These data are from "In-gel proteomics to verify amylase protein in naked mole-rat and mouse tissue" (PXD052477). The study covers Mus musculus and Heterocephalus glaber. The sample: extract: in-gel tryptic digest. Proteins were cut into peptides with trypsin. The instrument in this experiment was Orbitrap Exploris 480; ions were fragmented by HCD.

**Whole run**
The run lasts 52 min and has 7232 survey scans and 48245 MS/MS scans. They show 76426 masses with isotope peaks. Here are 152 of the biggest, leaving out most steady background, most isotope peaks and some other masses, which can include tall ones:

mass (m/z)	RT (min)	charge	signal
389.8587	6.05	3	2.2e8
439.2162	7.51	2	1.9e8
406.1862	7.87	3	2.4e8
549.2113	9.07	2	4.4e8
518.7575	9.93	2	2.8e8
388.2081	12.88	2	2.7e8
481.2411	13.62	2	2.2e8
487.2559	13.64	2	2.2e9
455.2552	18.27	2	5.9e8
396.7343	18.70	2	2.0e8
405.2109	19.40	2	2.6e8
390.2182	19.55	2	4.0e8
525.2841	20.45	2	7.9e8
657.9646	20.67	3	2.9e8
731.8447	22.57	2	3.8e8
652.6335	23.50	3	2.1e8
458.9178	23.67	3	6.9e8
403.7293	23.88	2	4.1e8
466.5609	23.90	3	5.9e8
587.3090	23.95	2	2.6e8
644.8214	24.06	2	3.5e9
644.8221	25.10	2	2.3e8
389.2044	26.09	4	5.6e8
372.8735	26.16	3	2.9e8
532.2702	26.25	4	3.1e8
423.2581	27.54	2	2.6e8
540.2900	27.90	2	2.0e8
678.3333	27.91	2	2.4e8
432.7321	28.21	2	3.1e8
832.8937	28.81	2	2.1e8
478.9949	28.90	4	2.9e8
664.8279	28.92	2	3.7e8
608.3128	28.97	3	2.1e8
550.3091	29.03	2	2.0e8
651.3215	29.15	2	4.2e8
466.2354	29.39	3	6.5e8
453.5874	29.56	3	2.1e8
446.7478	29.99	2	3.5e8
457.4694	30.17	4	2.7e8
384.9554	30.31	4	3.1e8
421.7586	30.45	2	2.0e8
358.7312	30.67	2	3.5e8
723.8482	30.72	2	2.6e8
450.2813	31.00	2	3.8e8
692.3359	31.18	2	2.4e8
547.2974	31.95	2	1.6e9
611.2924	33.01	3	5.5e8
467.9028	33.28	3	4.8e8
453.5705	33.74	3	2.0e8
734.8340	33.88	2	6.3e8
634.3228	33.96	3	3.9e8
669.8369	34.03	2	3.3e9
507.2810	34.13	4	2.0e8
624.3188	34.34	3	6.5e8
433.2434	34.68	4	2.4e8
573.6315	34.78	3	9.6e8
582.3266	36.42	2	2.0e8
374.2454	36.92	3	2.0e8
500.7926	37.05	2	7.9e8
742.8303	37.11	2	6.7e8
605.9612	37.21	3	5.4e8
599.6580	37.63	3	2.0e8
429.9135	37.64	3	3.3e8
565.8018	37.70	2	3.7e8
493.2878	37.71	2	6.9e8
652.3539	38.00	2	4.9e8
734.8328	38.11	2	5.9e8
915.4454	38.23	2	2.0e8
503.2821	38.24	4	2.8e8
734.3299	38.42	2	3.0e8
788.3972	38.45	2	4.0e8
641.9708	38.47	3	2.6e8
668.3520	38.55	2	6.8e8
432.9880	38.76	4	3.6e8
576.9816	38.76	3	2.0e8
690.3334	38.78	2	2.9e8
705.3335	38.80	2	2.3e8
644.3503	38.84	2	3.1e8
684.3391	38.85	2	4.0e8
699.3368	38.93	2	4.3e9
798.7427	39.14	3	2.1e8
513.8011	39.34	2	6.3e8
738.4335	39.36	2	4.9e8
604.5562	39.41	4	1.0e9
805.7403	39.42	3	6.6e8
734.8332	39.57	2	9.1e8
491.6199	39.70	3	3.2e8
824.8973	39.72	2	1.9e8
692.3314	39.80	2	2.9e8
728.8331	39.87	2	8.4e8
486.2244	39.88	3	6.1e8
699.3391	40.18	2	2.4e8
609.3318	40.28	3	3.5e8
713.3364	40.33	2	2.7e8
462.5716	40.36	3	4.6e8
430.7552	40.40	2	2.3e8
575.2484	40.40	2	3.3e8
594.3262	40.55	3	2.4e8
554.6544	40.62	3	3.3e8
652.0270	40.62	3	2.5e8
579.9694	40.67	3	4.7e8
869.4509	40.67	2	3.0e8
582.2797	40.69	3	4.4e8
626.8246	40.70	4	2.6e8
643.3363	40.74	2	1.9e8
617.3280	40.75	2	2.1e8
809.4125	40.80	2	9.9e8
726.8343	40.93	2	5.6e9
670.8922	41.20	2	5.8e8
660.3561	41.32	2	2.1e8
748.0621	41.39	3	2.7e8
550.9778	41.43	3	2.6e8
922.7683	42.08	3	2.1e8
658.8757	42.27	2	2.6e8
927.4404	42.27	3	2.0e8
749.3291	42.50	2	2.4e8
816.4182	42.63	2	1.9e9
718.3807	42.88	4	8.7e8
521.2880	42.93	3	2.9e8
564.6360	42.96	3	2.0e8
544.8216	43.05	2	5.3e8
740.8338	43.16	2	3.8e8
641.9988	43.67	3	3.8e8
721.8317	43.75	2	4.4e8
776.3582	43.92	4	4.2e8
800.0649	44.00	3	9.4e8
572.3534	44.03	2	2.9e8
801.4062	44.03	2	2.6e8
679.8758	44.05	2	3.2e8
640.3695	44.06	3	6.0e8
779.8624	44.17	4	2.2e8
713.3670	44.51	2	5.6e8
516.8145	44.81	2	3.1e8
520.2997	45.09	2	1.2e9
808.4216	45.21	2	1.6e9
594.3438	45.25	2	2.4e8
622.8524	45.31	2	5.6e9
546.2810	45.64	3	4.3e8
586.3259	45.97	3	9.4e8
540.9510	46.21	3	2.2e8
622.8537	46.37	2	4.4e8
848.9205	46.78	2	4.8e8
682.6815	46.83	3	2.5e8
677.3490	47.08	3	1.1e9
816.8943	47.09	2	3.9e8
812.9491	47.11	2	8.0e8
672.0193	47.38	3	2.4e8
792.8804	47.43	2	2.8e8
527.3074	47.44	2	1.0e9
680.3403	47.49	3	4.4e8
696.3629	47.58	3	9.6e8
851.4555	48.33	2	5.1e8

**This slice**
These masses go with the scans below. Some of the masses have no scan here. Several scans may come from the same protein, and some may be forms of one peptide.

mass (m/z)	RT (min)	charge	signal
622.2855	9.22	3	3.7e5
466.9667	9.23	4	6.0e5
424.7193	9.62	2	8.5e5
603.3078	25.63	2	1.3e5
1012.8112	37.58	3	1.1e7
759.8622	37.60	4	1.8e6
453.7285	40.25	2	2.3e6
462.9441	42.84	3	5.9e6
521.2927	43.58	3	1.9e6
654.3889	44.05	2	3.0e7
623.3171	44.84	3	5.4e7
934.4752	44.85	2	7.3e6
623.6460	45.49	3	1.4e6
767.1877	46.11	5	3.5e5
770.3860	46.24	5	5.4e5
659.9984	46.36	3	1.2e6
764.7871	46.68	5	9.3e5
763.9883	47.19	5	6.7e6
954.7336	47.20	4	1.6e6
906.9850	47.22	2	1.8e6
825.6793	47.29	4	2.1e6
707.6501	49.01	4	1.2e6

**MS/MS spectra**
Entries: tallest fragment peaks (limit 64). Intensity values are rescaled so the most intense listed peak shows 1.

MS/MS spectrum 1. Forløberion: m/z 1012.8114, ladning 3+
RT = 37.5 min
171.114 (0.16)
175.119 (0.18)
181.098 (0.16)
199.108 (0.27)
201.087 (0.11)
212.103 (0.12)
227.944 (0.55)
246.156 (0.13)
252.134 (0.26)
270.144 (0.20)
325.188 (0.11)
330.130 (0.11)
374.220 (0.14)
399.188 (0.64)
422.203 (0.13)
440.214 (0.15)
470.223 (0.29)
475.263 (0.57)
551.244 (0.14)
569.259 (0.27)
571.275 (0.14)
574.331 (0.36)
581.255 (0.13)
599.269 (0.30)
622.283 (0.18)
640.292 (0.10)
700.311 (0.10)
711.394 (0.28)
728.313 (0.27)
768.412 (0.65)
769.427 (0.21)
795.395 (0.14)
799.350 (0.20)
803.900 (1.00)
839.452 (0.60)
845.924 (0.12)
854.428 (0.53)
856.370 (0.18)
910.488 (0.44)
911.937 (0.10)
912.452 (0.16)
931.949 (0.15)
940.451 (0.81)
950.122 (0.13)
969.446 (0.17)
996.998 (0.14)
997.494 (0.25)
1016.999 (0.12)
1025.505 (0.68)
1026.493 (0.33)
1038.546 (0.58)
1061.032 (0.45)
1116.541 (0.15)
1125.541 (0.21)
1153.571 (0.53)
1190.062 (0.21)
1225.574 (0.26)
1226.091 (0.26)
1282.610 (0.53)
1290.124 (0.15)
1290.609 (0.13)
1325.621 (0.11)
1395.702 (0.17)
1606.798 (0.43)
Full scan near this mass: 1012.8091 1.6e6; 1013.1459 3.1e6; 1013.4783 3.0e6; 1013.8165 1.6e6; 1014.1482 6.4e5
ID: STPTAEAEEAGIGDTPNLEDQAAGHVTQAR
Confidence: 99%
Lower-ranked matches: n/a
Labelled peaks: 171.114 is internal GI, 175.119 is y1, 181.098 is internal TP-H2O, 199.108 is internal TP, 201.087 is internal AE, 212.103 is internal PN, 246.156 is y2, 252.134 is internal PTA-H2O, 270.144 is internal PTA, 325.188 is internal PNL, 330.130 is internal EAE, 374.220 is y3, 399.188 is internal PTAE, 440.214 is b5-H2O, 470.223 is internal PTAEA, 475.263 is y4, 569.259 is b6-H2O, 574.331 is y5, 599.269 is internal PTAEAE, 640.292 is b7-H2O, 711.394 is y6, 768.412 is y7, 795.395 is y15-NH3^2, 803.900 is y15^2, 839.452 is y8, 854.428 is y16^2, 910.488 is y9, 911.937 is y17^2, 940.451 is y18^2, 950.122 is y28^3, 996.998 is y19^2, 997.494 is y19^2 iso1, 1016.999 is y20-NH3^2, 1025.505 is y20^2, 1038.546 is y10, 1061.032 is y21^2, 1116.541 is y22-H2O^2, 1125.541 is y22^2, 1153.571 is y11, 1190.062 is y23^2, 1225.574 is y24^2, 1282.610 is y12, 1325.621 is y26^2, 1395.702 is y13, 1606.798 is y15

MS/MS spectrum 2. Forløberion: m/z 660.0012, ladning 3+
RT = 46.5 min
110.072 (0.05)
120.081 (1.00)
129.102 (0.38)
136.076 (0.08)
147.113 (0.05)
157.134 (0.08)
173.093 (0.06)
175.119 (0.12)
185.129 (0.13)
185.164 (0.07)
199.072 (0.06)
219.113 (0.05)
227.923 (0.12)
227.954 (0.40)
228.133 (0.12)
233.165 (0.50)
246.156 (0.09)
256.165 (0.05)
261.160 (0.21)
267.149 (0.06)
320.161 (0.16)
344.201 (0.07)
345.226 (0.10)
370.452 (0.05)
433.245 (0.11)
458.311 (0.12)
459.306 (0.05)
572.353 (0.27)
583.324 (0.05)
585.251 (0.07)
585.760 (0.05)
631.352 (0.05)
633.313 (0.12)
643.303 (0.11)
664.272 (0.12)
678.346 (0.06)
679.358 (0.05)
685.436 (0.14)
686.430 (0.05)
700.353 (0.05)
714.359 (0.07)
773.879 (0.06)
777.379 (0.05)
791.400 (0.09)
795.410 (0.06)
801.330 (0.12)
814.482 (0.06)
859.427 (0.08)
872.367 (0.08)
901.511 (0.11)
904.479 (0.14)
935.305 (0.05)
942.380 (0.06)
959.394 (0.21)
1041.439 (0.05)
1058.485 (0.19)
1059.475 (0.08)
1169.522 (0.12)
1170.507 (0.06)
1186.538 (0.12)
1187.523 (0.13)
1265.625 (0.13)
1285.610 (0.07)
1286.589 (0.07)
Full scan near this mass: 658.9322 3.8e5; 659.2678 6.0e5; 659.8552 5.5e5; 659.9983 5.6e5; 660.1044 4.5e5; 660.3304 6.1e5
ID: FLTAFLVQVSAHC[Carbamidomethyl]DQNK
Confidence: 99%
Lower-ranked matches: n/a
Labelled peaks: 110.072 is Imm-H, 120.081 is Imm-F, 129.102 is y1-H2O, 147.113 is y1, 173.093 is internal TA, 219.113 is internal AF, 228.133 is internal VQ, 233.165 is a2, 261.160 is b2, 320.161 is internal TAF, 344.201 is b3-H2O, 433.245 is b4, 585.251 is y10-NH3^2, 643.303 is y11^2, 664.272 is y5, 801.330 is y6, 859.427 is b15^2, 872.367 is y7, 942.380 is y8-NH3, 959.394 is y8, 1041.439 is y9-NH3, 1186.538 is y10, 1285.610 is y11
Probably mixed in: KVLGDYDIKVEQAEFSELNLVAR (4+, m/z 659.86): 175.119 is y1, 246.156 is y2, 345.226 is y3, 458.311 is y4, 572.353 is y5, 685.436 is y6, 791.400 is b7, 814.482 is y7, 901.511 is y8, 904.479 is b8

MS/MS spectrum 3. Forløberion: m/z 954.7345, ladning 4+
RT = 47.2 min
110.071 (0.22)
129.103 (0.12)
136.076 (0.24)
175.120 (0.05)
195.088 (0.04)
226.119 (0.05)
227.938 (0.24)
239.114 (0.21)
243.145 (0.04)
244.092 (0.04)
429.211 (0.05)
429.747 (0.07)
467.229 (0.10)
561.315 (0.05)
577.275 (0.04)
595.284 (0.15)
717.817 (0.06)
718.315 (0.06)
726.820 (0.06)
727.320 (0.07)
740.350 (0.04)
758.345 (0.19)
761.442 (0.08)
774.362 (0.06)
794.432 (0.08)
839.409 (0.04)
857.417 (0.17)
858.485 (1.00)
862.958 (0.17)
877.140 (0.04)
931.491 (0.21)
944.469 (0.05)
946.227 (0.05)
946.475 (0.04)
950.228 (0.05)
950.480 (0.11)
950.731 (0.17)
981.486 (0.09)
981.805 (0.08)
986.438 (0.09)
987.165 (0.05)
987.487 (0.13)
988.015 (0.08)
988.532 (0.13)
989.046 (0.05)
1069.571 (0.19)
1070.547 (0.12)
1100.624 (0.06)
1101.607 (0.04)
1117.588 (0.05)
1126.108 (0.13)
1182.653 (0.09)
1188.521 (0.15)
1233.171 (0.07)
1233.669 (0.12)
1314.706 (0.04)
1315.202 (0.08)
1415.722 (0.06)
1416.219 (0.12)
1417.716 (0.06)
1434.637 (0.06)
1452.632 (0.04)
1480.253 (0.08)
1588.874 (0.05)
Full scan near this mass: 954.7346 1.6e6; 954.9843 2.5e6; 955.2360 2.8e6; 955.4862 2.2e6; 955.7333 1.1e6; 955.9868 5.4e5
ID: HTLDQYVESDYTLLYLHHGLTSENKPSLSWLR
Confidence: 99%
Lower-ranked matches: n/a
Labelled peaks: 110.071 is Imm-H, 136.076 is Imm-Y, 175.120 is y1, 195.088 is internal HG, 239.114 is b2, 243.145 is internal NK, 244.092 is internal DQ, 429.211 is b7^2, 429.747 is y7^2, 467.229 is b4, 561.315 is y4, 577.275 is b5-H2O, 595.284 is b5, 717.817 is b12-H2O^2, 718.315 is b12-H2O^2 iso1, 726.820 is b12^2, 727.320 is b12^2 iso1, 758.345 is b6, 774.362 is b13-H2O^2, 794.432 is y14^2, 839.409 is b7-H2O, 857.417 is b7, 858.485 is y7, 862.958 is y15^2, 931.491 is y16^2, 950.228 is parent-H2O^4, 950.480 is parent-NH3^4, 950.731 is parent-NH3^4 iso1, 987.165 is y25^3, 1069.571 is y18^2, 1100.624 is y9, 1117.588 is y19-NH3^2, 1126.108 is y19^2, 1182.653 is y20^2, 1188.521 is b10, 1233.171 is y21^2, 1233.669 is y21^2 iso1, 1314.706 is y22^2, 1315.202 is y22^2 iso1, 1415.722 is y24^2, 1416.219 is y24^2 iso1, 1434.637 is b12-H2O, 1452.632 is b12, 1480.253 is y25^2

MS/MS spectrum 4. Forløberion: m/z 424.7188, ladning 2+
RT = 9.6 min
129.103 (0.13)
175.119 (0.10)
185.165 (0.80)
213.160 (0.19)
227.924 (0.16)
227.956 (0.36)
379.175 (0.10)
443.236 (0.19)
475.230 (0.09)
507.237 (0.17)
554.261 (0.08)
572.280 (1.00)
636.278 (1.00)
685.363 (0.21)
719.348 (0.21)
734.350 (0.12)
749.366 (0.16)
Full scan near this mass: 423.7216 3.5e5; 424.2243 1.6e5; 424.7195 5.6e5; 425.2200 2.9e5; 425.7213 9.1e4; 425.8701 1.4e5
ID: VIEQM[Oxidation]GR
Confidence: 99%
Lower-ranked matches: n/a
Labelled peaks: 175.119 is y1, 185.165 is a2, 213.160 is b2, 379.175 is y3, 443.236 is y4-CH4SO, 507.237 is y4, 572.280 is y5-CH4SO, 636.278 is y5, 685.363 is y6-CH4SO, 749.366 is y6

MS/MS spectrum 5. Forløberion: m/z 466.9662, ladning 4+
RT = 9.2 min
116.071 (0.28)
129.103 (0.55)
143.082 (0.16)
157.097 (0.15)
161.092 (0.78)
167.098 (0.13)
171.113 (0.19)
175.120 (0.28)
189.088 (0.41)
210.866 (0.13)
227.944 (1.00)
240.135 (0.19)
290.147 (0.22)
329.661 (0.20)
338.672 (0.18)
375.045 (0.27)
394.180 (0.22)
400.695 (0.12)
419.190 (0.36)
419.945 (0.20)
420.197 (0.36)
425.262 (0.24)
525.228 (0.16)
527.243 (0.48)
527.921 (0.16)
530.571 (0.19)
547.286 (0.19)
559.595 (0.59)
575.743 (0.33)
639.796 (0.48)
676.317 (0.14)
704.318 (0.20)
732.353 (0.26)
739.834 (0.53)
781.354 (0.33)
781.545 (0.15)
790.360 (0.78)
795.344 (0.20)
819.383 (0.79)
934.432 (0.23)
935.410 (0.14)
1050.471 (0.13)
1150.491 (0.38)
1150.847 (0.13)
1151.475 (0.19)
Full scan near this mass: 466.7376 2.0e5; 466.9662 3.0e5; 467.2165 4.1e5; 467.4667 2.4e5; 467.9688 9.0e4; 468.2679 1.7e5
ID: TSPTAEKTDEEEKEDR
Confidence: 99%
Lower-ranked matches: n/a
Labelled peaks: 161.092 is a2, 175.120 is y1, 189.088 is b2, 290.147 is y2, 329.661 is y5-H2O^2, 394.180 is y6-H2O^2, 419.190 is y3, 419.945 is y14^4, 420.197 is y14^4 iso1, 525.228 is y8^2, 527.243 is y13^3, 547.286 is y4, 559.595 is y14^3, 575.743 is y9^2, 639.796 is y10^2, 704.318 is y11^2, 739.834 is y12^2, 781.354 is y13-H2O^2, 790.360 is y13^2, 1150.491 is y9

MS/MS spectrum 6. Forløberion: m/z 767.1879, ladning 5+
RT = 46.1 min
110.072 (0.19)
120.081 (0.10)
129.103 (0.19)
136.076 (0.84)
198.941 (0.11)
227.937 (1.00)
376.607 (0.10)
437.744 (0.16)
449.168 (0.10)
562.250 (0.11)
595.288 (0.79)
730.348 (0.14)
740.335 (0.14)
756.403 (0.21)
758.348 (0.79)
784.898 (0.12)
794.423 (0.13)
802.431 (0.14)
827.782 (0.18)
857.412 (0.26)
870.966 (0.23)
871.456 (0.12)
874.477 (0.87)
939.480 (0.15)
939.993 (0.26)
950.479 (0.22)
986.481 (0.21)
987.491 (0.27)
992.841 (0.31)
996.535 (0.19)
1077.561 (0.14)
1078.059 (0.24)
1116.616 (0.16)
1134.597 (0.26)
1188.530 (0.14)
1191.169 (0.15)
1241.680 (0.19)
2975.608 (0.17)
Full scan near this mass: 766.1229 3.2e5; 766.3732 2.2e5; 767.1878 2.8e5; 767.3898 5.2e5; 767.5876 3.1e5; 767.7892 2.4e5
ID: HTLDQYVESDYTLLYLHHGLTSENKPSLSW[Oxidation]LR
Confidence: 35%
Lower-ranked matches: n/a
Labelled peaks: 110.072 is Imm-H, 136.076 is Imm-Y, 437.744 is y7^2, 595.288 is b5, 740.335 is b6-H2O, 756.403 is y19^3, 758.348 is b6, 802.431 is y14^2, 827.782 is y21^3, 857.412 is b7, 870.966 is y15^2, 874.477 is y7, 939.480 is y16^2, 1077.561 is y18^2, 1078.059 is y18^2 iso1, 1116.616 is y9, 1188.530 is b10

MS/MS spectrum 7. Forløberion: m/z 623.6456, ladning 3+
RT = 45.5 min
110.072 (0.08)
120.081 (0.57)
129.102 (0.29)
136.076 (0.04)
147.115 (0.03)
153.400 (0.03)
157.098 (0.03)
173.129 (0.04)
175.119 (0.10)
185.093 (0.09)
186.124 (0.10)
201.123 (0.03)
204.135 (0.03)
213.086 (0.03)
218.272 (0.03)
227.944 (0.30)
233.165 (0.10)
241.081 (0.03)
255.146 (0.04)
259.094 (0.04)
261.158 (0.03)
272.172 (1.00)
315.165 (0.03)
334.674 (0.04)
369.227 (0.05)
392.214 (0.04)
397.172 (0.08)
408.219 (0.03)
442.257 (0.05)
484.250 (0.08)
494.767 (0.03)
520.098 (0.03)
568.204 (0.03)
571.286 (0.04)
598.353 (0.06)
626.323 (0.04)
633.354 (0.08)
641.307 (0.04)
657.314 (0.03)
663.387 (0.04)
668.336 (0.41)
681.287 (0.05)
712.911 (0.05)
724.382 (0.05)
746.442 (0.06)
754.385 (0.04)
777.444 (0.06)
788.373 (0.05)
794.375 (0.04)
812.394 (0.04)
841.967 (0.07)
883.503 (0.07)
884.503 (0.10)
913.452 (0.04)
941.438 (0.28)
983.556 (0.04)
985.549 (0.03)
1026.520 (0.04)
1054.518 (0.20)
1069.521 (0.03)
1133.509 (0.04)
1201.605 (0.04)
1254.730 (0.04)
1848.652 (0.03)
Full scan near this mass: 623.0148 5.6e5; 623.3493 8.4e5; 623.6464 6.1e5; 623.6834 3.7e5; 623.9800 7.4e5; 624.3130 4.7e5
ID: FLLDHQ[Deamidated]GELFPSPDPR
Confidence: 85%
Lower-ranked matches: n/a
Labelled peaks: 110.072 is Imm-H, 120.081 is Imm-F, 157.098 is internal PS-CO, 175.119 is y1, 185.093 is internal PS, 213.086 is internal PD, 233.165 is a2, 255.146 is y2-NH3, 261.158 is b2, 272.172 is y2, 334.674 is y6^2, 397.172 is internal PSPD, 484.250 is y4, 571.286 is y5, 626.323 is b5, 641.307 is b11-NH3^2, 668.336 is y6, 794.375 is b7-H2O, 812.394 is b7, 941.438 is b8, 1026.520 is a9, 1054.518 is b9, 1201.605 is b10

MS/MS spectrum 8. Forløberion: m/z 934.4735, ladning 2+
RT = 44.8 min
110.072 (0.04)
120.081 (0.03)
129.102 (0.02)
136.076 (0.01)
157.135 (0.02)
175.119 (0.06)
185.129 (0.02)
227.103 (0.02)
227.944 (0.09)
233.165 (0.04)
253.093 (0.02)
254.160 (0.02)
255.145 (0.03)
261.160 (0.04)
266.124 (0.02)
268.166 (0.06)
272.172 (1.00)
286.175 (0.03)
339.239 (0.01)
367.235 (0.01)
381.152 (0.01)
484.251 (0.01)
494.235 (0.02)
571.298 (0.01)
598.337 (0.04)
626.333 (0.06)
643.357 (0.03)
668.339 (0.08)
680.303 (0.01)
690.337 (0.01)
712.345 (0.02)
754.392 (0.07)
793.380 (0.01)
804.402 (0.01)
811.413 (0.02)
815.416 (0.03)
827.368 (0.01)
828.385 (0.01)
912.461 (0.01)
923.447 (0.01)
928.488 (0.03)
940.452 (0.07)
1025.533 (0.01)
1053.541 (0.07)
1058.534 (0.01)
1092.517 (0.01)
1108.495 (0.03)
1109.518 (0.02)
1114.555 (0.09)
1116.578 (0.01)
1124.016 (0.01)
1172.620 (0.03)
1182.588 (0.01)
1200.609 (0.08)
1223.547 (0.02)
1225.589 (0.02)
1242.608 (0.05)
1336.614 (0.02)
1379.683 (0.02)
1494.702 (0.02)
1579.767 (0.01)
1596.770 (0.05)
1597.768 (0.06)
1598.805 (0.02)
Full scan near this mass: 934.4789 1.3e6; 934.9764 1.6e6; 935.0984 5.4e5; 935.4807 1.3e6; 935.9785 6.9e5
Compared with scan 7, the neutral mass is about 0.98 Da lighter. Shared peaks include scan 7's b2, b5, y1, y2, y4 and y6. Moved by the same mass: scan 7's b7 to 811.413, b8 to 940.452, b9 to 1053.541, b10 to 1200.609.
ID: FLLDHQGELFPSPDPR
Confidence: 99%
Lower-ranked matches: n/a
Labelled peaks: 110.072 is Imm-H, 120.081 is Imm-F, 175.119 is y1, 233.165 is a2, 253.093 is internal DH, 254.160 is y2-H2O, 255.145 is y2-NH3, 261.160 is b2, 266.124 is internal HQ, 272.172 is y2, 381.152 is internal DHQ, 484.251 is y4, 494.235 is internal LDHQ, 598.337 is a5, 626.333 is b5, 668.339 is y6, 690.337 is y12^2, 754.392 is b6, 804.402 is y14^2, 811.413 is b7, 815.416 is y7, 912.461 is a8, 928.488 is y8, 940.452 is b8, 1053.541 is b9, 1114.555 is y10, 1172.620 is a10, 1182.588 is b10-H2O, 1200.609 is b10, 1225.589 is y11-NH3, 1242.608 is y11, 1379.683 is y12, 1494.702 is y13, 1579.767 is b14-NH3, 1596.770 is b14, 1597.768 is b14 iso1

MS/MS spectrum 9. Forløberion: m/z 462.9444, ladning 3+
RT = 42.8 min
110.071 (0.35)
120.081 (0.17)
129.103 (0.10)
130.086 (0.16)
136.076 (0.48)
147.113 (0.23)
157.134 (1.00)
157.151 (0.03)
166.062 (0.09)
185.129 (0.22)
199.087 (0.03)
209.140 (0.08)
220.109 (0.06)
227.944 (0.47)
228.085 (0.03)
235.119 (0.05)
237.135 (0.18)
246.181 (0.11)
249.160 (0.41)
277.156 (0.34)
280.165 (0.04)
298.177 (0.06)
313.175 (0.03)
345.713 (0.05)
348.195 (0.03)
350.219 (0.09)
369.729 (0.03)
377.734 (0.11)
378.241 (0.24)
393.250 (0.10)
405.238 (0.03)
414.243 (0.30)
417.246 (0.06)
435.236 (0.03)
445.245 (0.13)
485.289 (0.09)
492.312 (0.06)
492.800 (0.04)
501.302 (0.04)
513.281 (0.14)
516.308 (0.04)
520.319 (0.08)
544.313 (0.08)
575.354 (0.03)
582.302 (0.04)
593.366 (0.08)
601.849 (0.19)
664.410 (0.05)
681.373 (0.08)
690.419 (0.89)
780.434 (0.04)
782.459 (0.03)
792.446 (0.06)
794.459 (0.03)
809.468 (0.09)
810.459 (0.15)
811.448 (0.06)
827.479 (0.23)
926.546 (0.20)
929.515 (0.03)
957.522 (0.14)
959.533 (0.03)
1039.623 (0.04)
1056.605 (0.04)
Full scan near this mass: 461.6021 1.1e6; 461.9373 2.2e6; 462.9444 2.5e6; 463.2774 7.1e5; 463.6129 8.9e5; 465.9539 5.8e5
ID: ALYIVHPTVFVK
Confidence: 99%
Lower-ranked matches: n/a
Labelled peaks: 110.071 is Imm-H, 120.081 is Imm-F, 129.103 is y1-H2O, 130.086 is y1-NH3, 136.076 is Imm-Y, 147.113 is y1, 157.134 is a2, 185.129 is b2, 209.140 is internal VH-CO, 235.119 is internal HP, 237.135 is internal VH, 246.181 is y2, 249.160 is internal LY-CO, 277.156 is internal LY, 280.165 is internal PTV-H2O, 298.177 is internal PTV, 345.713 is y6^2, 348.195 is b3, 350.219 is internal IVH, 393.250 is y3, 405.238 is y7-H2O^2, 414.243 is y7^2, 435.236 is internal VHPT, 445.245 is internal PTVF, 513.281 is internal YIVH, 520.319 is y9^2, 544.313 is internal PTVFV, 575.354 is y5-H2O, 593.366 is y5, 601.849 is y10^2, 690.419 is y6, 794.459 is b7, 809.468 is y7-H2O, 810.459 is y7-NH3, 827.479 is y7, 926.546 is y8, 1039.623 is y9

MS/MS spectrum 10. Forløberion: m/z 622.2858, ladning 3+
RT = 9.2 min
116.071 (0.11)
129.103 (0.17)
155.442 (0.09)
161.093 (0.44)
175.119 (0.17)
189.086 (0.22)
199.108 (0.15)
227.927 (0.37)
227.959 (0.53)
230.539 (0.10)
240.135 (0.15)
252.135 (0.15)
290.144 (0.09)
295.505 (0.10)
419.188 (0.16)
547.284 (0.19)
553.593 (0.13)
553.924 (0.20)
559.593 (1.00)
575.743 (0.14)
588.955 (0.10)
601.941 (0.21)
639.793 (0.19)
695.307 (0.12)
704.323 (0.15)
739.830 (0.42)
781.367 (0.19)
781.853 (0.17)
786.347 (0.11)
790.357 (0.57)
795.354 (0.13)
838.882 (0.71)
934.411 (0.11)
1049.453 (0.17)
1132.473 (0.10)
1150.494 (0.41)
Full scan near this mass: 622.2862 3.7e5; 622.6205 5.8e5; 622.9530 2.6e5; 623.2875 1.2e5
Same neutral mass as scan 5, at another charge and at about the same time. Shared peaks include that scan's y4, y9, y9^2, y10^2, y11^2, y12^2, y13^2 and y14^3.
ID: TSPTAEKTDEEEKEDR
Confidence: 99%
Lower-ranked matches: n/a
Labelled peaks: 161.093 is a2, 175.119 is y1, 189.086 is b2, 199.108 is internal PT, 290.144 is y2, 419.188 is y3, 547.284 is y4, 559.593 is y14^3, 575.743 is y9^2, 639.793 is y10^2, 695.307 is y11-H2O^2, 704.323 is y11^2, 739.830 is y12^2, 781.367 is y13-H2O^2, 781.853 is y13-NH3^2, 790.357 is y13^2, 838.882 is y14^2, 934.411 is y7, 1049.453 is y8, 1132.473 is y9-H2O, 1150.494 is y9

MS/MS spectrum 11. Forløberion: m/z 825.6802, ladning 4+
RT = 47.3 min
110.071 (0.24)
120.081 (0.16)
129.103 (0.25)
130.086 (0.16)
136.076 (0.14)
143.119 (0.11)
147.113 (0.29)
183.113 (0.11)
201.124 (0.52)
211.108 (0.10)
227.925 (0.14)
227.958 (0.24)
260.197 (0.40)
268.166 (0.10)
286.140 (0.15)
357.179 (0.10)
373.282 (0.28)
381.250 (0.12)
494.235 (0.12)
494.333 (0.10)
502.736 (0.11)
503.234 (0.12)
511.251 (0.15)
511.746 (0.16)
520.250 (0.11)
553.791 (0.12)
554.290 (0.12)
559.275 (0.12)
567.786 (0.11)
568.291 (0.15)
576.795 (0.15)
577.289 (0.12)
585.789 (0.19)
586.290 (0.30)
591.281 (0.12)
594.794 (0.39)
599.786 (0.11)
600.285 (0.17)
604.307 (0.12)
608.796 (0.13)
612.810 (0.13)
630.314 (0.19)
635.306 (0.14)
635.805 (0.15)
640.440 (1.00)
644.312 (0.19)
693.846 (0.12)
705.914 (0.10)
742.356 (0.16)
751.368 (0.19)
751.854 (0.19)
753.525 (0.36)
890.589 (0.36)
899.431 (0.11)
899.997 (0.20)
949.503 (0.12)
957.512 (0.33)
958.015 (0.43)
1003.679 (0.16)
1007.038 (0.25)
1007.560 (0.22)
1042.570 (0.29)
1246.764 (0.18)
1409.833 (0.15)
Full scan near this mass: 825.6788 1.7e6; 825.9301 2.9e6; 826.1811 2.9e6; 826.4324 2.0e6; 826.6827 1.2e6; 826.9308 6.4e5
ID: EVQHKYNM[Oxidation]GLAVDFNQYNELHLPAVILK
Confidence: 99%
Lower-ranked matches: n/a
Labelled peaks: 110.071 is Imm-H, 120.081 is Imm-F, 129.103 is y1-H2O, 130.086 is y1-NH3, 136.076 is Imm-Y, 147.113 is y1, 201.124 is a2, 211.108 is b2-H2O, 260.197 is y2, 268.166 is internal PAV, 286.140 is internal AVD, 357.179 is b3, 373.282 is y3, 381.250 is internal LPAV, 494.235 is b4, 494.333 is internal PAVIL, 599.786 is b10-H2O^2, 600.285 is b10-NH3^2, 608.796 is b10^2, 635.306 is b11-H2O^2, 635.805 is b11-NH3^2, 640.440 is y6, 644.312 is b11^2, 693.846 is b12^2, 742.356 is b13-H2O^2, 751.368 is b13^2, 753.525 is y7, 890.589 is y8, 899.431 is b7, 899.997 is y15^2, 957.512 is y16^2, 958.015 is y16^2 iso1, 1003.679 is y9, 1007.038 is y17^2, 1042.570 is y18^2, 1246.764 is y11, 1409.833 is y12

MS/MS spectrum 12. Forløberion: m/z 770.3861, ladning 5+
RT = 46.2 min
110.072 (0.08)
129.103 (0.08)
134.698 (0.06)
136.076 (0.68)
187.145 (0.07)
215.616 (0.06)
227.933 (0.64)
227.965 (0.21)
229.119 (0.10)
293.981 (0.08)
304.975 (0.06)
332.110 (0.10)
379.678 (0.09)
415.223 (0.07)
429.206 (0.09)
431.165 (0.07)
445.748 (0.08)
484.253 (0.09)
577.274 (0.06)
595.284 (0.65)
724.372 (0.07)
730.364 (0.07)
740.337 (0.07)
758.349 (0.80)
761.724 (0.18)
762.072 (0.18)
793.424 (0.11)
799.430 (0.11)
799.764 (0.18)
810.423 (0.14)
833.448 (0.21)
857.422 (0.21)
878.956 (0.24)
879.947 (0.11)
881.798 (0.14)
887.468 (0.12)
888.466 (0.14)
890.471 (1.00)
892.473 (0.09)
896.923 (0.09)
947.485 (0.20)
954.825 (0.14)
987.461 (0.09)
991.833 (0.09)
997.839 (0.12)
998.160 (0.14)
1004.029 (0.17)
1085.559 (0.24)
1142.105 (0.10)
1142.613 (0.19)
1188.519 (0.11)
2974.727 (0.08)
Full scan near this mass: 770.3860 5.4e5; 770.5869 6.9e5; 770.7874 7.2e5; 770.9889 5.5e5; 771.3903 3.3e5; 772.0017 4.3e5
ID: HTLDQYVESDYTLLYLHHGLTSENKPSLSW[Dioxidation]LR
Confidence: 35%
Lower-ranked matches: n/a
Labelled peaks: 110.072 is Imm-H, 136.076 is Imm-Y, 229.119 is internal LD, 332.110 is internal ESD, 379.678 is b6^2, 429.206 is b7^2, 445.748 is y7^2, 577.274 is b5-H2O, 595.284 is b5, 740.337 is b6-H2O, 758.349 is b6, 793.424 is y6, 799.430 is y20^3, 799.764 is y20^3 iso1, 810.423 is y14^2, 857.422 is b7, 878.956 is y15^2, 887.468 is y22^3, 890.471 is y7, 947.485 is y16^2, 954.825 is y24^3, 997.839 is y25^3, 1004.029 is y17^2, 1085.559 is y18^2, 1142.105 is y19^2, 1142.613 is y19^2 iso1, 1188.519 is b10

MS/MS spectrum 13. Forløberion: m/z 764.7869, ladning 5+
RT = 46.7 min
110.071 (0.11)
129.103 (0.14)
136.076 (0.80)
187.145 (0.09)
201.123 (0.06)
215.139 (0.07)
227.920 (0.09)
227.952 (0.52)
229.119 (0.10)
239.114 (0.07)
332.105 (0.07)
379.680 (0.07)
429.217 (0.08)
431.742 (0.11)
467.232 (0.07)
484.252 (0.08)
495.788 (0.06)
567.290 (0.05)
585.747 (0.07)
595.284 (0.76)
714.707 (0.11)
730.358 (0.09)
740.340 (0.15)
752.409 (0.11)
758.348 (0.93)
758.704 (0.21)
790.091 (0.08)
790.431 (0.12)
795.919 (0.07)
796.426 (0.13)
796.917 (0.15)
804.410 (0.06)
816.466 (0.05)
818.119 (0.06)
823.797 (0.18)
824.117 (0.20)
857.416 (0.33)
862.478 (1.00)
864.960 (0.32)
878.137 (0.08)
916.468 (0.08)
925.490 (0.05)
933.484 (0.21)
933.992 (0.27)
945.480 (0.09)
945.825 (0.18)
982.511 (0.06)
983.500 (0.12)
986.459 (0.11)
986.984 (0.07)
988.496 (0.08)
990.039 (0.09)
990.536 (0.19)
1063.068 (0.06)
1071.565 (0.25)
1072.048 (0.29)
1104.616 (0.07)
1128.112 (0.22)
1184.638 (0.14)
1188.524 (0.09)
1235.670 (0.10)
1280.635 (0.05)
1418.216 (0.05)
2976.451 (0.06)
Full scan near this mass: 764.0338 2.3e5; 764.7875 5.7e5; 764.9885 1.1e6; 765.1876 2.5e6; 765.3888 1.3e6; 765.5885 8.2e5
Relative to scan 3, this peptide measures about 3.99 Da heavier. Shared peaks include that scan's b2, b4, b5, b6, b7, b7^2 and b10. Shifted by that mass, divided by the ion's charge: scan 3's y7 to 862.478, y7^2 to 431.742, y9 to 1104.616, y14^2 to 796.426, y15^2 to 864.960.
ID: HTLDQYVESDYTLLYLHHGLTSENKPSLSW[Trp->Kynurenin]LR
Confidence: 80%
Lower-ranked matches: n/a
Labelled peaks: 110.071 is Imm-H, 136.076 is Imm-Y, 187.145 is internal TL-CO, 201.123 is internal SL, 215.139 is internal TL, 229.119 is internal LD, 239.114 is b2, 379.680 is b6^2, 429.217 is b7^2, 431.742 is y7^2, 467.232 is b4, 495.788 is y8^2, 567.290 is a5, 585.747 is b10-H2O^2, 595.284 is b5, 714.707 is y18^3, 740.340 is b6-H2O, 752.409 is y19^3, 758.348 is b6, 790.091 is y20^3, 790.431 is y20^3 iso1, 796.426 is y14^2, 857.416 is b7, 862.478 is y7, 864.960 is y15^2, 878.137 is y22^3, 916.468 is y23^3, 933.484 is y16^2, 933.992 is y16^2 iso1, 945.480 is y24^3, 986.459 is b8, 988.496 is y25^3, 990.039 is y17^2, 990.536 is y17^2 iso1, 1071.565 is y18^2, 1104.616 is y9, 1128.112 is y19^2, 1184.638 is y20^2, 1188.524 is b10

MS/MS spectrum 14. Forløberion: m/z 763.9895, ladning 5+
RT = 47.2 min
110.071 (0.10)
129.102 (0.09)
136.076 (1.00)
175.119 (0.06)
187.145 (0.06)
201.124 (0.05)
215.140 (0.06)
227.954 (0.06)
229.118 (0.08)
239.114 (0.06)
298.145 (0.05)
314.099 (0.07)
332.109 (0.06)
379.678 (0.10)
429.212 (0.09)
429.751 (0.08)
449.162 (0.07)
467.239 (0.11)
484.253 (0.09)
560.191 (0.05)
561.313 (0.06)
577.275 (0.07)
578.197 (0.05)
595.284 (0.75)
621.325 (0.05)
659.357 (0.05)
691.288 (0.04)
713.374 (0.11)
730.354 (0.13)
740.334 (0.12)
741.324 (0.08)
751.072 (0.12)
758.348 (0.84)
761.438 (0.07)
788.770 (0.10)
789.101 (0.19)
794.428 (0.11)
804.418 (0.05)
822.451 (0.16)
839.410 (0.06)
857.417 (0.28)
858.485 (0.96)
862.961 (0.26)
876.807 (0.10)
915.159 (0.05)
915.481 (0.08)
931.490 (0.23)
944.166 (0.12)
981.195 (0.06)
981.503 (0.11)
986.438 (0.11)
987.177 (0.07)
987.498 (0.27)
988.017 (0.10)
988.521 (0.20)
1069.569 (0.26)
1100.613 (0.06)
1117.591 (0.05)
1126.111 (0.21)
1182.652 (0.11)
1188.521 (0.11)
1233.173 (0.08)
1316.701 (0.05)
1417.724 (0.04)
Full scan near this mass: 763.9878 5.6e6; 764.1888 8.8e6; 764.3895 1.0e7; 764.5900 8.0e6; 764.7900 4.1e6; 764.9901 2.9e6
Same neutral mass as scan 3, in a different charge state and at about the same time. Recurring here: that scan's y14^2, y15^2, y16^2, y18^2, y19^2, y20^2, y21^2 and y25^3.
ID: HTLDQYVESDYTLLYLHHGLTSENKPSLSWLR
Confidence: 99%
Lower-ranked matches: n/a
Labelled peaks: 110.071 is Imm-H, 136.076 is Imm-Y, 175.119 is y1, 187.145 is internal TL-CO, 201.124 is internal SL, 215.140 is internal TL, 229.118 is internal LD, 239.114 is b2, 298.145 is b5^2, 314.099 is internal ESD-H2O, 332.109 is internal ESD, 379.678 is b6^2, 429.212 is b7^2, 429.751 is y7^2, 561.313 is y4, 577.275 is b5-H2O, 595.284 is b5, 621.325 is y16^3, 713.374 is y18^3, 730.354 is a6, 740.334 is b6-H2O, 741.324 is b6-NH3, 751.072 is y19^3, 758.348 is b6, 761.438 is y6, 788.770 is y20^3, 789.101 is y20^3 iso1, 794.428 is y14^2, 822.451 is y21^3, 839.410 is b7-H2O, 857.417 is b7, 858.485 is y7, 862.961 is y15^2, 876.807 is y22^3, 915.159 is y23^3, 931.490 is y16^2, 944.166 is y24^3, 987.177 is y25^3, 988.017 is y17^2, 988.521 is y17^2 iso1, 1069.569 is y18^2, 1100.613 is y9, 1117.591 is y19-NH3^2, 1126.111 is y19^2, 1182.652 is y20^2, 1188.521 is b10, 1233.173 is y21^2, 1316.701 is y11, 1417.724 is y12

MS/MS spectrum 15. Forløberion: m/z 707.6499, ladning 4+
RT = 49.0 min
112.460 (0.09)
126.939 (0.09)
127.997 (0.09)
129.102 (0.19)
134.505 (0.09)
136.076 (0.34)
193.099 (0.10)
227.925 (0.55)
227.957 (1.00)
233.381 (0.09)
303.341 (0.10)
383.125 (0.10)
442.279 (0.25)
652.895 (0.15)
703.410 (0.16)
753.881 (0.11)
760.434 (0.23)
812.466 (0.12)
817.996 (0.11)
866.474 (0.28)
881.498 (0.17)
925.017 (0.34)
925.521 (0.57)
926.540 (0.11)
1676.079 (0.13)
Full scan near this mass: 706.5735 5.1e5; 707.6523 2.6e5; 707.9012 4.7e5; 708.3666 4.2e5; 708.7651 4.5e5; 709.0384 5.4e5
ID: KILYANYLSELSEHLKLEQLGIPR
Confidence: 90%
Lower-ranked matches: n/a
Labelled peaks: 136.076 is Imm-Y, 442.279 is y4, 703.410 is b6, 760.434 is y13^2, 812.466 is y7, 866.474 is b7, 881.498 is y15^2, 925.017 is y16^2, 925.521 is y16^2 iso1

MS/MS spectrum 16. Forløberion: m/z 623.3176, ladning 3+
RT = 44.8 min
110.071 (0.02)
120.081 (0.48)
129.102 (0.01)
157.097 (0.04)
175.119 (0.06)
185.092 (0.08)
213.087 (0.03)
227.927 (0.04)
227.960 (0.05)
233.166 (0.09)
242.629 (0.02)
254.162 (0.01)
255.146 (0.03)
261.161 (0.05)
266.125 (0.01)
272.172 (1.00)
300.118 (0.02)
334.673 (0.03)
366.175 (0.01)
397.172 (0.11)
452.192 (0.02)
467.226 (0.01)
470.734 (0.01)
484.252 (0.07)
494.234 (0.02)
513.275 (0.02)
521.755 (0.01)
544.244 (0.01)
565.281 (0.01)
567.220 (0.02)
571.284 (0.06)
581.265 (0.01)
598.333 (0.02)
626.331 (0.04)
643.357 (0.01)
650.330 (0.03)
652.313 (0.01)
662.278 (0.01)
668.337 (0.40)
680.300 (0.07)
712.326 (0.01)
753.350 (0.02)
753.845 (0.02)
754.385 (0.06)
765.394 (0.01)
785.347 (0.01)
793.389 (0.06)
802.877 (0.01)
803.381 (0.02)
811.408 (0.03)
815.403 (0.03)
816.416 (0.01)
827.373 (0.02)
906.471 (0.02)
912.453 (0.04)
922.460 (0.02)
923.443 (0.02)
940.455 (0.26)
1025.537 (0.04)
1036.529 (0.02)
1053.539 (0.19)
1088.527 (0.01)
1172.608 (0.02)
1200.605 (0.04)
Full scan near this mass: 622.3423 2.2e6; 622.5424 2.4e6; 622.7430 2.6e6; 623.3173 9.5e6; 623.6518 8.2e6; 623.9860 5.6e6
Same neutral mass as scan 8, in a different charge state and at about the same time. Recurring here: that scan's b8, b9, b10, y1, y2, y4, y6 and y7.
ID: FLLDHQGELFPSPDPR
Confidence: 99%
Lower-ranked matches: n/a
Labelled peaks: 110.071 is Imm-H, 120.081 is Imm-F, 157.097 is internal PS-CO, 175.119 is y1, 185.092 is internal PS, 213.087 is internal PD, 233.166 is a2, 242.629 is y4^2, 254.162 is y2-H2O, 255.146 is y2-NH3, 261.161 is b2, 266.125 is internal HQ, 272.172 is y2, 300.118 is internal SPD, 334.673 is y6^2, 366.175 is internal LDH, 397.172 is internal PSPD, 452.192 is internal HQGE, 467.226 is y4-NH3, 470.734 is b8^2, 484.252 is y4, 494.234 is internal LDHQ, 571.284 is y5, 598.333 is a5, 626.331 is b5, 650.330 is y6-H2O, 668.337 is y6, 754.385 is b6, 811.408 is b7, 815.403 is y7, 912.453 is a8, 940.455 is b8, 1025.537 is a9, 1053.539 is b9, 1172.608 is a10, 1200.605 is b10

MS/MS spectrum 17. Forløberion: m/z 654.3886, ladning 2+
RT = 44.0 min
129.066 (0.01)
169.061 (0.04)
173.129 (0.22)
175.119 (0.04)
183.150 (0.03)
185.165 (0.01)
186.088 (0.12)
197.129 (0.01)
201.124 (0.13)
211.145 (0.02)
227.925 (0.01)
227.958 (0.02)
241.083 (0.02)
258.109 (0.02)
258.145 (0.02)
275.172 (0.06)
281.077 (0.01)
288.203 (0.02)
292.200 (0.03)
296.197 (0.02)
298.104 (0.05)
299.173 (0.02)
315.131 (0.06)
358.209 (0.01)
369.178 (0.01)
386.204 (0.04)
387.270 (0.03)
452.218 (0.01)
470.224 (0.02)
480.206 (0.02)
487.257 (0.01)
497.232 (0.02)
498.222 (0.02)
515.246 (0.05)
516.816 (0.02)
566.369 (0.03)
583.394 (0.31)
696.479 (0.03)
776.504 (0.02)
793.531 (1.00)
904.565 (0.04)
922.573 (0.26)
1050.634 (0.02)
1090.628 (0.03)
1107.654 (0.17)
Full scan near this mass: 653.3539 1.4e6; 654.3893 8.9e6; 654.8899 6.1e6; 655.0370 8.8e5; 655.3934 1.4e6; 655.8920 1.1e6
ID: SLGQEPIPVVLR
Confidence: 99%
Lower-ranked matches: n/a
Labelled peaks: 173.129 is a2, 175.119 is y1, 183.150 is internal PI-CO, 186.088 is internal GQ, 197.129 is internal PV, 201.124 is b2, 211.145 is internal PI, 258.109 is internal QE, 258.145 is b3, 288.203 is y2, 296.197 is internal PVV, 299.173 is internal LGQ, 315.131 is internal GQE, 358.209 is a4, 369.178 is b4-NH3, 386.204 is b4, 387.270 is y3, 497.232 is b5-H2O, 498.222 is b5-NH3, 515.246 is b5, 516.816 is y9-H2O^2, 566.369 is y5-NH3, 583.394 is y5, 696.479 is y6, 776.504 is y7-NH3, 793.531 is y7, 904.565 is y8-H2O, 922.573 is y8, 1050.634 is y9, 1090.628 is y10-NH3, 1107.654 is y10

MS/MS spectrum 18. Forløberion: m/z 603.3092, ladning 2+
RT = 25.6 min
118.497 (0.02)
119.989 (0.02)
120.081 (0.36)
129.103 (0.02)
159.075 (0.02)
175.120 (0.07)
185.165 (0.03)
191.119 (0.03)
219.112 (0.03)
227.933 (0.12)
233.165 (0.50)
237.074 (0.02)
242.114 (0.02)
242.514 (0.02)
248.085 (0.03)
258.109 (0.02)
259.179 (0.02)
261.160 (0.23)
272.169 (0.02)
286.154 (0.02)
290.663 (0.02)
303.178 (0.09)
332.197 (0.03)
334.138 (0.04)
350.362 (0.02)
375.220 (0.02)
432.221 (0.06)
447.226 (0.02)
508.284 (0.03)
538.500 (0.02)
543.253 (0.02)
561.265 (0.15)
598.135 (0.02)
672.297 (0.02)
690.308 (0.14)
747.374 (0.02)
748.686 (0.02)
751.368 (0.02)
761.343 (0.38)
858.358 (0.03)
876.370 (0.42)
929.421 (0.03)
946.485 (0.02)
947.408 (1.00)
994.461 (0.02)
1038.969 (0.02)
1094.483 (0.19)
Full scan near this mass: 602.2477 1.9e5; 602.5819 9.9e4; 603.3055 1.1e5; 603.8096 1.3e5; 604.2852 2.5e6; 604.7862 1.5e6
ID: no peptide assigned
Some peaks fit a peptide that may have been co-isolated: LFADAEEEQR (2+, m/z 604.28): 175.120 is y1, 261.160 is b2, 303.178 is y2, 332.197 is b3, 432.221 is y3, 447.226 is b4, 561.265 is y4, 690.308 is y5, 761.343 is y6, 876.370 is y7, 947.408 is y8

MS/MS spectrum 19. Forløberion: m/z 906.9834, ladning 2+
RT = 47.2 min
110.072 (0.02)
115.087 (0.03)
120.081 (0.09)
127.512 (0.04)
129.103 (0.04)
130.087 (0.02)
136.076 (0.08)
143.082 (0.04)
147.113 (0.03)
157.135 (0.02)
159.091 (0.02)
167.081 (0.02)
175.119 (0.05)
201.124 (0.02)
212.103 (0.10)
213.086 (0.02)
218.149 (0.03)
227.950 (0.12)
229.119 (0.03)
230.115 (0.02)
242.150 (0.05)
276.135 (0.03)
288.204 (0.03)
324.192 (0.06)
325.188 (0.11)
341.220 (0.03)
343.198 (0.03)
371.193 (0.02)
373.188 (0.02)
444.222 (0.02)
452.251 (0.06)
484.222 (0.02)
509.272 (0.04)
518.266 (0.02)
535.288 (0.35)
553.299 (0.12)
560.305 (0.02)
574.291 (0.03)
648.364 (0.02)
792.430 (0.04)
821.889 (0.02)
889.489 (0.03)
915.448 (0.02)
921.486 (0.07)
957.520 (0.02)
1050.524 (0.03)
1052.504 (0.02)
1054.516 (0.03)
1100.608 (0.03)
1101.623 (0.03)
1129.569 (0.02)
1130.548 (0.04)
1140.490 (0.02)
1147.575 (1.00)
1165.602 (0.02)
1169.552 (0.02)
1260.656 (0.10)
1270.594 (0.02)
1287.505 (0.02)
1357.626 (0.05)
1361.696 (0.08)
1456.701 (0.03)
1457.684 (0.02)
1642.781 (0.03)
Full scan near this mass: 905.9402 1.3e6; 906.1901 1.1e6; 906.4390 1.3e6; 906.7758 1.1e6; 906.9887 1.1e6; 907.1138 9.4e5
ID: [Gln->pyro-Glu]-QVLQTLPEENYQVLR
Confidence: 99%
Lower-ranked matches: n/a
Labelled peaks: 136.076 is Imm-Y, 175.119 is y1, 212.103 is internal QT-H2O, 230.115 is internal QT, 242.150 is internal LQ, 288.204 is y2, 324.192 is b3, 325.188 is internal LQT-H2O, 341.220 is internal VLQ, 343.198 is internal LQT, 452.251 is b4, 535.288 is b5-H2O, 553.299 is b5, 574.291 is y9^2, 792.430 is y6, 921.486 is y7, 1050.524 is y8, 1129.569 is y9-H2O, 1130.548 is y9-NH3, 1147.575 is y9, 1260.656 is y10, 1361.696 is y11
Probably mixed in: AALDSGVFQSVWVSTDHDEIENVAK (3+, m/z 906.44): 143.082 is b2, 147.113 is y1, 218.149 is y2, 371.193 is b4, 560.305 is y5, 1054.516 is y9, 1169.552 is y10, 1270.594 is y11, 1357.626 is y12, 1456.701 is y13, 1642.781 is y14

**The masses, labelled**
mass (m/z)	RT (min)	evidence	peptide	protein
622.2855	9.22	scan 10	TSPTAEKTDEEEKEDR	DDX19A
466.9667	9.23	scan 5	TSPTAEKTDEEEKEDR	DDX19A
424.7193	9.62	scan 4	VIEQM[Oxidation]GR	DDX19A
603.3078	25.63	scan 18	unassigned	-
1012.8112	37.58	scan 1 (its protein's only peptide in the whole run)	STPTAEAEEAGIGDTPNLEDQAAGHVTQAR	Mapt (rests on one peptide)
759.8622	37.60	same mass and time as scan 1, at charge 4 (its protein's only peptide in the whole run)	STPTAEAEEAGIGDTPNLEDQAAGHVTQAR	Mapt (rests on one peptide)
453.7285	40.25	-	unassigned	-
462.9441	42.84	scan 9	ALYIVHPTVFVK	Rho GTPase-activating protein 1 (G5ATC2)
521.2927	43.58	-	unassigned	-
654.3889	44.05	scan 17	SLGQEPIPVVLR	Rho GTPase-activating protein 1 (G5ATC2)
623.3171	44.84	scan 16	FLLDHQGELFPSPDPR	Rho GTPase-activating protein 1 (G5ATC2)
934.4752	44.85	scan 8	FLLDHQGELFPSPDPR	Rho GTPase-activating protein 1 (G5ATC2)
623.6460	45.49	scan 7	FLLDHQ[Deamidated]GELFPSPDPR	Rho GTPase-activating protein 1 (G5ATC2)
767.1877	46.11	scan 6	HTLDQYVESDYTLLYLHHGLTSENKPSLSW[Oxidation]LR (only a guess)	Rho GTPase-activating protein 1 (G5ATC2), if the peptide is right
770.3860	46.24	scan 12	HTLDQYVESDYTLLYLHHGLTSENKPSLSW[Dioxidation]LR (only a guess)	Rho GTPase-activating protein 1 (G5ATC2), if the peptide is right
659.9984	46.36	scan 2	FLTAFLVQVSAHC[Carbamidomethyl]DQNK	Rho GTPase-activating protein 1 (G5ATC2)
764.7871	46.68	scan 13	HTLDQYVESDYTLLYLHHGLTSENKPSLSW[Trp->Kynurenin]LR (uncertain)	Rho GTPase-activating protein 1 (G5ATC2), if the peptide is right
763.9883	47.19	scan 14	HTLDQYVESDYTLLYLHHGLTSENKPSLSWLR	Rho GTPase-activating protein 1 (G5ATC2)
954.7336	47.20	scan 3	HTLDQYVESDYTLLYLHHGLTSENKPSLSWLR	Rho GTPase-activating protein 1 (G5ATC2)
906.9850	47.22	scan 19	[Gln->pyro-Glu]-QVLQTLPEENYQVLR	Rho GTPase-activating protein 1 (G5ATC2)
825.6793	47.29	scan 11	EVQHKYNM[Oxidation]GLAVDFNQYNELHLPAVILK	Rho GTPase-activating protein 1 (G5ATC2)
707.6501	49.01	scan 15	KILYANYLSELSEHLKLEQLGIPR	Rho GTPase-activating protein 1 (G5ATC2)

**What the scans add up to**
- Scans 2, 3, 7, 8, 9, 11, 14, 15, 16, 17 and 19: 8 peptides of Rho GTPase-activating protein 1 (GW7_01178, G5ATC2, Heterocephalus glaber). These scans cover residues 156-187, 203-214, 231-254, 299-310, 338-365, 401-432 and 468-483 of its 485 residues. Scans 6, 12 and 13 may belong here too.
- Scans 4, 5 and 10: 2 peptides of RNA helicase (DDX19A, A0A0P6JWR4, Heterocephalus glaber). These scans cover residues 40-55 and 180-186 of its 478 residues.